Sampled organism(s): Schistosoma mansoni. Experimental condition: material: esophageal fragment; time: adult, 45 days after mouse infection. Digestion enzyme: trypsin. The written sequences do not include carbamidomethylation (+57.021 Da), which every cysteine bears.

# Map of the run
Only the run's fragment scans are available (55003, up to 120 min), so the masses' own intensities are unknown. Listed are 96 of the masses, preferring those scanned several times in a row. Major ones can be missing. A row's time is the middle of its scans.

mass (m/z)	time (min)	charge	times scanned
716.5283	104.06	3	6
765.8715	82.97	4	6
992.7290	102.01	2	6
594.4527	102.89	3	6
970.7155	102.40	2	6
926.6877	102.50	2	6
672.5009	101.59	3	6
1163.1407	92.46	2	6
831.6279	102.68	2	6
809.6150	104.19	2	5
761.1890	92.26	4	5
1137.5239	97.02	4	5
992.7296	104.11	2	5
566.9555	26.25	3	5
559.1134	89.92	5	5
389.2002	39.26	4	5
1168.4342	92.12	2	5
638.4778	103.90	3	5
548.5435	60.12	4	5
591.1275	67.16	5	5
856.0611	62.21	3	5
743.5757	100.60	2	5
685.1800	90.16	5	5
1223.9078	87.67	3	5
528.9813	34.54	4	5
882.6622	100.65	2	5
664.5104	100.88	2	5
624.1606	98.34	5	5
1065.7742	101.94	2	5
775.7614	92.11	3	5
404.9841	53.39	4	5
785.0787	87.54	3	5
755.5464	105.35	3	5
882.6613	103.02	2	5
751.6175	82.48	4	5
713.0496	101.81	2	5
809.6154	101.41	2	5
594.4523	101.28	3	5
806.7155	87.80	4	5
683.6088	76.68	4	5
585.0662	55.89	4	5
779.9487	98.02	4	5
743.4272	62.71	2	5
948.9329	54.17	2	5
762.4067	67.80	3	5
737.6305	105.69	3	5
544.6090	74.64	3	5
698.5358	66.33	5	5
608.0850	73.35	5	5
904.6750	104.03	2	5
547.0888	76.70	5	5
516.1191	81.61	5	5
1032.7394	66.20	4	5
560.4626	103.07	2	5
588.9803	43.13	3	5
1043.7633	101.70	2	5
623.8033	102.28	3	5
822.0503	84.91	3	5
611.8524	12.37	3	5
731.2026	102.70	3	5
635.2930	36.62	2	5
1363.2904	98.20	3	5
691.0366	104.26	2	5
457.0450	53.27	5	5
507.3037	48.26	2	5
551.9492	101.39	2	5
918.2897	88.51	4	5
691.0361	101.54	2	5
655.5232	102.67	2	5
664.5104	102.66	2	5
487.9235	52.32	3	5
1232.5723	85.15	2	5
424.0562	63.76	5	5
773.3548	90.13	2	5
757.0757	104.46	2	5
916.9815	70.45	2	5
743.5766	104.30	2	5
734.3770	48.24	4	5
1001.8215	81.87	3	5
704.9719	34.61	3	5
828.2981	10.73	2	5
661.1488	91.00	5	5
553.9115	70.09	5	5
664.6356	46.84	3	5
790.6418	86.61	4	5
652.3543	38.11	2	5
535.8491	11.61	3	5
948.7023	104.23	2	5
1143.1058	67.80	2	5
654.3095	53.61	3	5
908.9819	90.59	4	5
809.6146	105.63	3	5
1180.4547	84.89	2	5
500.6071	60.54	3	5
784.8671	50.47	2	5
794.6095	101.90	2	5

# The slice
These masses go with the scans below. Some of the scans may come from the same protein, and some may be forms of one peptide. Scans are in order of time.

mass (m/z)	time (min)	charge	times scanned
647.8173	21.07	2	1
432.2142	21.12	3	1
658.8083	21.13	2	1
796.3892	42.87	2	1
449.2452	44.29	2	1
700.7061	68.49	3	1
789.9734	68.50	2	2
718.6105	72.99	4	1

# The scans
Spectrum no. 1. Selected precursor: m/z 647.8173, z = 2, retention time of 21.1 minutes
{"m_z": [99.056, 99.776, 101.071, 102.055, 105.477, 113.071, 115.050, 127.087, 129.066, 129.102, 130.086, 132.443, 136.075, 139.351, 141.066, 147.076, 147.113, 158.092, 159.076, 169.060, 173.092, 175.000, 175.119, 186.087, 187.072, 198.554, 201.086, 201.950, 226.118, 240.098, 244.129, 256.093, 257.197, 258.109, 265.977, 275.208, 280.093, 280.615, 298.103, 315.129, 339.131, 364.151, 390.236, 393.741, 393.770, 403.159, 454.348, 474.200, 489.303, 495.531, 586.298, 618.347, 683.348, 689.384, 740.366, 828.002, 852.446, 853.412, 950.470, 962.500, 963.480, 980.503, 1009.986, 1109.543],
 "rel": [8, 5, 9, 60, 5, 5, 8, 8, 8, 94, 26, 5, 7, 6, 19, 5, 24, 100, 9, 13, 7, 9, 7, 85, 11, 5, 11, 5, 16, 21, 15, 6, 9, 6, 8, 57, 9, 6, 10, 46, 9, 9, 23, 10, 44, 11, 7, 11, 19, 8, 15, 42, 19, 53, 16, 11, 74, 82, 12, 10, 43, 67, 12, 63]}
Sequence: NAEQYAEVDKK (confidence 99%)
Source protein: Putative heat shock protein 70 (Hsp70) (A0A3Q0KK62)
Marked peaks:
ion	m/z
imm Q	101.071
imm E	102.055
y1-H2O	129.102
y1-NH3	130.086
imm Y	136.075
y1	147.113
a2	158.092
b2-NH3	169.060
int AE-CO	173.092
b2	186.087
int AE	201.086
int EQ-H2O	240.098
int DK	244.129
y2-H2O	257.197
int EQ	258.109
y2	275.208
b3-NH3	298.103
b3	315.129
int YAE	364.151
y3	390.236
y4	489.303
y5	618.347
y6	689.384
y7	852.446
y8-H2O	962.500
y8-NH3	963.480
y8	980.503
y9	1109.543

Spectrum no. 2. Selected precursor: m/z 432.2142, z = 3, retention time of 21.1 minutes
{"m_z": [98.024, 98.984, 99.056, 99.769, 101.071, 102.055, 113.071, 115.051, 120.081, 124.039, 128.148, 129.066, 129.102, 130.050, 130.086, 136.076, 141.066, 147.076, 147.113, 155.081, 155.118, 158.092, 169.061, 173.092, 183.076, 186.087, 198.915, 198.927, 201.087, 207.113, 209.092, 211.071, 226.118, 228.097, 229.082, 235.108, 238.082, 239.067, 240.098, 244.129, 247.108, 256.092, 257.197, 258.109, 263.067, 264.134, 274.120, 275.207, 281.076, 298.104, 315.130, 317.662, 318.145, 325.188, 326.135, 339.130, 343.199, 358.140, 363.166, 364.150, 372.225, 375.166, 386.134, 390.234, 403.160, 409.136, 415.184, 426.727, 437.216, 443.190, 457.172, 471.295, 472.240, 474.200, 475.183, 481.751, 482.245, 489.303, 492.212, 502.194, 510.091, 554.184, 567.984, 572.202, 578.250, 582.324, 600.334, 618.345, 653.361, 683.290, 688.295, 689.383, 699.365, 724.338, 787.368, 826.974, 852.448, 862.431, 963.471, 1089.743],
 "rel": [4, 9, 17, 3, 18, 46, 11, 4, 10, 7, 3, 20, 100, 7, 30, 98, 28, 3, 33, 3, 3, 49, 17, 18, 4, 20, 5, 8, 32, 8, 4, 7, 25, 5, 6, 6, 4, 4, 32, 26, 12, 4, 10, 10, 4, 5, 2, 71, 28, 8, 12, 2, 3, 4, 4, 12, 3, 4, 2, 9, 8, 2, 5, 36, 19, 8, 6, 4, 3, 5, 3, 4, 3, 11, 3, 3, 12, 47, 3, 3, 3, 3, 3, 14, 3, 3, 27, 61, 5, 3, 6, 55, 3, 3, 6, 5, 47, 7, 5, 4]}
The same neutral mass as scan 1, in a different charge state and at about the same time. Shared peaks include scan 1's b3, y1, y2, y3, y4, y5, y6 and y7.
Sequence: NAEQYAEVDKK (confidence 99%)
Source protein: Putative heat shock protein 70 (Hsp70) (A0A3Q0KK62)
Marked peaks:
ion	m/z
imm Q	101.071
imm E	102.055
y1-H2O	129.102
y1-NH3	130.086
imm Y	136.076
y1	147.113
a2	158.092
b2-NH3	169.061
int AE-CO	173.092
int AE-H2O	183.076
b2	186.087
int AE	201.087
int YA-CO	207.113
int YA	235.108
int EQ-H2O	240.098
int DK	244.129
y2-H2O	257.197
int EQ	258.109
y2	275.207
b3-NH3	298.104
b3	315.130
int VDK	343.199
int QYA	363.166
int YAE	364.150
y3-H2O	372.225
y3	390.234
int AEVD	415.184
y7²⁺	426.727
b4	443.190
y4-H2O	471.295
int EVDK	472.240
y8-H2O²⁺	481.751
y8-NH3²⁺	482.245
y4	489.303
int AEQY	492.212
y5-H2O	600.334
y5	618.345
y6	689.383
y7	852.448
y8-NH3	963.471

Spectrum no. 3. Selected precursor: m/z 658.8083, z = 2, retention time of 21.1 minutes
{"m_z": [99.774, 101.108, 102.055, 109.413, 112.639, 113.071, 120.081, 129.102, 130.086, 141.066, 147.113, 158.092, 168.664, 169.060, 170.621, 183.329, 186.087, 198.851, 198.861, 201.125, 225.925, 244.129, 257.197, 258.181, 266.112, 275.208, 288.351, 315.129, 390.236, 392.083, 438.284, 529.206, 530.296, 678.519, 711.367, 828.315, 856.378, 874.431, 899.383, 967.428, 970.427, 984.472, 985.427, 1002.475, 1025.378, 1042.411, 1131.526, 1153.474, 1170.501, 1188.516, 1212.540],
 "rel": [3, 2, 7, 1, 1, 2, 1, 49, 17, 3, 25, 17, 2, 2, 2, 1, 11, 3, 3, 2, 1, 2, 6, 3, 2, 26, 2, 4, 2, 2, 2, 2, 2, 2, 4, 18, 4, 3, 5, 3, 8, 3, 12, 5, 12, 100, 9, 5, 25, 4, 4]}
Compared with scan 2, this peptide measures about 21.98 Da heavier. Recurring here: that scan's b2, b3, y1, y2 and y3. Shifted by that mass: that scan's y6 to 711.367, y7 to 874.431.
Sequence: NAEQYAEVDKK with a sodium ion in place of a proton (+21.982 Da) (unlocalised) (confidence 90%)
Source protein: Putative heat shock protein 70 (Hsp70) (A0A3Q0KK62)
Marked peaks:
ion	m/z
imm K	101.108
imm E	102.055
y1-H2O	129.102
y1-NH3	130.086
y1	147.113
a2	158.092
b2-NH3	169.060
b2	186.087
int DK	244.129
y2-H2O	257.197
y2-NH3	258.181
y2	275.208
b3	315.129
y3	390.236
y6	711.367
b7	828.315
y7	874.431
y8-H2O	984.472
y8	1002.475
b9-NH3	1025.378
b9	1042.411
y9	1131.526
b10-NH3	1153.474
b10	1170.501

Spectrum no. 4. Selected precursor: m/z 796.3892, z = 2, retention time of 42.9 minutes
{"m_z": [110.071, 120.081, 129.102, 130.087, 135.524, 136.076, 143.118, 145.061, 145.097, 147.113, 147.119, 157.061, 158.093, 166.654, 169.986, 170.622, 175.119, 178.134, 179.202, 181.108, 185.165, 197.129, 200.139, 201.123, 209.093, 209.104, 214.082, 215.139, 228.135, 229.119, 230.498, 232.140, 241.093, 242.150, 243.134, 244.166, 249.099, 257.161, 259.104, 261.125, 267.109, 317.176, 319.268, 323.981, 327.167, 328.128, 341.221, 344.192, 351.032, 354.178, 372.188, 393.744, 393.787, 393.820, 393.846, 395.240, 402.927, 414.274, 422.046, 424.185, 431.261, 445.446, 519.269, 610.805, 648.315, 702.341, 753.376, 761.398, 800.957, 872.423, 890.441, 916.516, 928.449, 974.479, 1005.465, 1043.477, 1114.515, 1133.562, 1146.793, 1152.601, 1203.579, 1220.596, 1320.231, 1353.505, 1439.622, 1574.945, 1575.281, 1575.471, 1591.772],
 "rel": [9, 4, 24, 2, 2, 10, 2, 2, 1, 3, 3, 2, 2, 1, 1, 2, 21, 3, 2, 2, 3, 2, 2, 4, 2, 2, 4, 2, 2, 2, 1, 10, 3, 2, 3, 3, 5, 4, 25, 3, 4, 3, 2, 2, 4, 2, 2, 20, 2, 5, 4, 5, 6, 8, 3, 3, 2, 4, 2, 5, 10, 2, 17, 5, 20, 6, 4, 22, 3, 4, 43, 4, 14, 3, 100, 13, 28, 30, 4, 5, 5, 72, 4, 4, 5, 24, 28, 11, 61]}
Sequence: SGGGLSKDEIENMVR (confidence 99%)
Source protein: Putative heat shock protein 70 (Hsp70) (A0A3Q0KK62)
Marked peaks:
ion	m/z
b2	145.061
y1-NH3	158.093
y1	175.119
int LS	201.123
int EI-CO	215.139
int GGL	228.135
b4-H2O	241.093
int EI	243.134
y2-NH3	257.161
b4	259.104
a5	344.192
b5-H2O	354.178
b5	372.188
y4	519.269
y10²⁺	610.805
y5	648.315
b8	702.341
y6	761.398
y7-H2O	872.423
y7	890.441
y8	1005.465
y9	1133.562
y10	1220.596
precursor	1591.772

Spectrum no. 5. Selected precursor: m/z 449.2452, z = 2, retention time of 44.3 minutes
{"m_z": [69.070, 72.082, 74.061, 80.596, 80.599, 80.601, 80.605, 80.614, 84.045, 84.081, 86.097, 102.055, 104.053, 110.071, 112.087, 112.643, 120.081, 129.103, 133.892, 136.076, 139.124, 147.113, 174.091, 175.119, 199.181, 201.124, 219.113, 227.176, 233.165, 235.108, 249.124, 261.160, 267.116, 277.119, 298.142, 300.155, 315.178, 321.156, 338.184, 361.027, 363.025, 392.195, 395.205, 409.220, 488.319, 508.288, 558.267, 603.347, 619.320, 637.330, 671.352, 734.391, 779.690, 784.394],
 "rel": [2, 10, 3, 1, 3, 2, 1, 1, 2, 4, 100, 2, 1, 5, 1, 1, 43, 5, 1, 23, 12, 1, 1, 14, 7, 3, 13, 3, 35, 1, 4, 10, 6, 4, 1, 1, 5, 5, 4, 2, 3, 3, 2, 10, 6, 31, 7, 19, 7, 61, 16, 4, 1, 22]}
Sequence: LFEVAYR (confidence 99%)
Source protein: Putative heat shock protein 70 (Hsp70) (A0A3Q0KK62)
Marked peaks:
ion	m/z
imm V	72.082
imm E-H2O	84.045
imm L/I	86.097
imm E	102.055
imm R-NH3	112.087
imm F	120.081
imm Y	136.076
y1	175.119
a2	233.165
int AY	235.108
int FE-CO	249.124
b2	261.160
int FE	277.119
int EVA	300.155
y2-NH3	321.156
y2	338.184
y3-NH3	392.195
y3	409.220
y4	508.288
y5-H2O	619.320
y5	637.330
y6	784.394

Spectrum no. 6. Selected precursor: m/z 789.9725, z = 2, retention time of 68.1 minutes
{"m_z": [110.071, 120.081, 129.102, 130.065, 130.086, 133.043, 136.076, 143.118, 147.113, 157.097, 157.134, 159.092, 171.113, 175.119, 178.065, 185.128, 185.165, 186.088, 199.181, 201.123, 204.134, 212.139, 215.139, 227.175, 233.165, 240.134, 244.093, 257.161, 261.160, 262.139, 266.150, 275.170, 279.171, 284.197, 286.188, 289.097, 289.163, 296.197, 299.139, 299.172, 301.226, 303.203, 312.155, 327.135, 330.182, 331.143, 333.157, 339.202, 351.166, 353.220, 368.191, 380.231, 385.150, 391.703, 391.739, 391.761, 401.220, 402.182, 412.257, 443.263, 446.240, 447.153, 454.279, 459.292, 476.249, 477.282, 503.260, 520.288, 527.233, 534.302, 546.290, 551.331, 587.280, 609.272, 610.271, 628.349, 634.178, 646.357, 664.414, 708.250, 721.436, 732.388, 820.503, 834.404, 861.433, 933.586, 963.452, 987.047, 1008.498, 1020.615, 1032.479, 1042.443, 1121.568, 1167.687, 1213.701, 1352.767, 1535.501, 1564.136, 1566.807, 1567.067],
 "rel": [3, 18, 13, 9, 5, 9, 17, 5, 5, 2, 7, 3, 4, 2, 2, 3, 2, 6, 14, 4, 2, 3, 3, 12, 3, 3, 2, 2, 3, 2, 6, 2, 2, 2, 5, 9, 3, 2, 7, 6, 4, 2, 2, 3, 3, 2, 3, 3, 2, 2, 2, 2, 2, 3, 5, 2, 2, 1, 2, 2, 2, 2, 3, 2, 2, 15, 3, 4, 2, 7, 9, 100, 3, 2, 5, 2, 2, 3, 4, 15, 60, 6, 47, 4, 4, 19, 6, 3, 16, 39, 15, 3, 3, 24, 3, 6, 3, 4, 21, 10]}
Sequence: LLGQFSLVGIPPAPR(+14.02) (confidence 70%)
Source protein: Putative heat shock protein 70 (Hsp70) (A0A3Q0KK62), if the peptide is right
Marked peaks:
ion	m/z
imm F	120.081
int VG-CO	129.102
int LG-CO	143.118
int VG	157.097
int LG	171.113
int GQ	186.088
a2	199.181
int SL	201.123
b2	227.175
int PPA	266.150
b3	284.197
y2	286.188
int LGQ	299.172
int GQF	333.157
b4	412.257
int LGQF	446.240
y4	454.279
int QFSL	476.249
y5-NH3	534.302
y5	551.331
b6-H2O	628.349
b6	646.357
y6	664.414
y7	721.436
y8	820.503
y9	933.586
y10	1020.615
y11	1167.687
y13	1352.767

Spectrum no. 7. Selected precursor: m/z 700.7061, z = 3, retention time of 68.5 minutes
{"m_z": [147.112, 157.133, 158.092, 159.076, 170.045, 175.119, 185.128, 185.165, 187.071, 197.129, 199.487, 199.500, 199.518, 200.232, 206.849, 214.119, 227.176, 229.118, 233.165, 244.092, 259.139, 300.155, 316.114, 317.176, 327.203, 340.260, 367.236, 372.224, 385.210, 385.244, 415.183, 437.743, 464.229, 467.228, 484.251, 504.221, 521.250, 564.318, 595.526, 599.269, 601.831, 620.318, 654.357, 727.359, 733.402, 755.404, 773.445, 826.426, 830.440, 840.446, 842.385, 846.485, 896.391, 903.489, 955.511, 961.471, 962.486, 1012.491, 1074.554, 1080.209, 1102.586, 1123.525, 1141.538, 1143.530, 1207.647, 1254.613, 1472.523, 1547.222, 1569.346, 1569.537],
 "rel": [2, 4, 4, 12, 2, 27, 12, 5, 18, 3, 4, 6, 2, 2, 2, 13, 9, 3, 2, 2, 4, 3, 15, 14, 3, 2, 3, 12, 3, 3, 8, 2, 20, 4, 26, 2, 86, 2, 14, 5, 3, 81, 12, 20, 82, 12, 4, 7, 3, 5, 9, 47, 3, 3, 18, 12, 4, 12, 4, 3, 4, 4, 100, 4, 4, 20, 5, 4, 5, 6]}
Sequence: DAEVKPSDIGEIILVGGMTR (confidence 99%)
Source protein: Putative heat shock protein 70 (Hsp70) (A0A3Q0KK62)
Marked peaks:
ion	m/z
y1-NH3	158.092
a2	159.076
y1	175.119
b2	187.071
int II	227.176
int EV	229.118
y2-NH3	259.139
int AEV	300.155
b3	316.114
int IIL	340.260
b4	415.183
y4	464.229
y5-NH3	504.221
y5	521.250
y11-H2O²⁺	564.318
int PSDIGE	599.269
y6	620.318
b7	727.359
y7	733.402
b8	842.385
y8	846.485
b10	1012.491
b11-H2O	1123.525
b11	1141.538
b12	1254.613
Apparently also in the isolation window: VNIIMVAEGAIDR/2 at m/z 700.88, with b2 214.119, b3 327.203, y8 830.440, y9 961.471, y10 1074.554

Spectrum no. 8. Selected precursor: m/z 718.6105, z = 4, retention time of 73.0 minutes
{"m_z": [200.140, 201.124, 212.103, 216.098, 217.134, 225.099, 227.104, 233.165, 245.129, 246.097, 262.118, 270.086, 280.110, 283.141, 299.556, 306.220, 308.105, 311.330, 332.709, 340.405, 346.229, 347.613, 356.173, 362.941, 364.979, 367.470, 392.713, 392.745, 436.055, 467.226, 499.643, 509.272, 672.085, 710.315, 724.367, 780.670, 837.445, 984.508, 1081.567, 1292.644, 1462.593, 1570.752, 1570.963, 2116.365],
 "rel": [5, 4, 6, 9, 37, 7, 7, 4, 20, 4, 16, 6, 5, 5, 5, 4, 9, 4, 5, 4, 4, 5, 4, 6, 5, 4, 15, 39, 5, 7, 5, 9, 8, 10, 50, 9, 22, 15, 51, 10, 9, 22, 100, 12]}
Sequence: HSLENEKLFCFNLSAPFLSQFNTK (confidence 90%)
Source protein: Adenosine kinase (Smp_008360, A0A3Q0KC34)
Marked peaks:
ion	m/z
b2	225.099
b4	467.226
y4	509.272
b6	710.315
y6	724.367
y7	837.445
y8	984.508
y9	1081.567

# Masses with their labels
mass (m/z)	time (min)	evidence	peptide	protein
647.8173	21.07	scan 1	NAEQYAEVDKK	Putative heat shock protein 70 (Hsp70) (A0A3Q0KK62)
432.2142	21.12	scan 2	NAEQYAEVDKK	Putative heat shock protein 70 (Hsp70) (A0A3Q0KK62)
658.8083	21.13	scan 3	NAEQYAEVDKK with a sodium ion in place of a proton (+21.982 Da) (unlocalised)	Putative heat shock protein 70 (Hsp70) (A0A3Q0KK62)
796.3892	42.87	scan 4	SGGGLSKDEIENMVR	Putative heat shock protein 70 (Hsp70) (A0A3Q0KK62)
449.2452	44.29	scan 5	LFEVAYR	Putative heat shock protein 70 (Hsp70) (A0A3Q0KK62)
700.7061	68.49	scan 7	DAEVKPSDIGEIILVGGMTR	Putative heat shock protein 70 (Hsp70) (A0A3Q0KK62)
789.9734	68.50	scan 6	LLGQFSLVGIPPAPR(+14.02) (uncertain)	Putative heat shock protein 70 (Hsp70) (A0A3Q0KK62), if the peptide is right
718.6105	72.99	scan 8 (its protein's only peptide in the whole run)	HSLENEKLFCFNLSAPFLSQFNTK	Adenosine kinase (A0A3Q0KC34) (rests on one peptide)

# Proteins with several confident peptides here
- Scans 1, 2, 3, 4, 5 and 7: 4 peptides of Putative heat shock protein 70 (Hsp70) (A0A3Q0KK62). These scans cover residues 349-368, 526-551 and 624-630 of its 653 residues. Scan 6 may belong here too.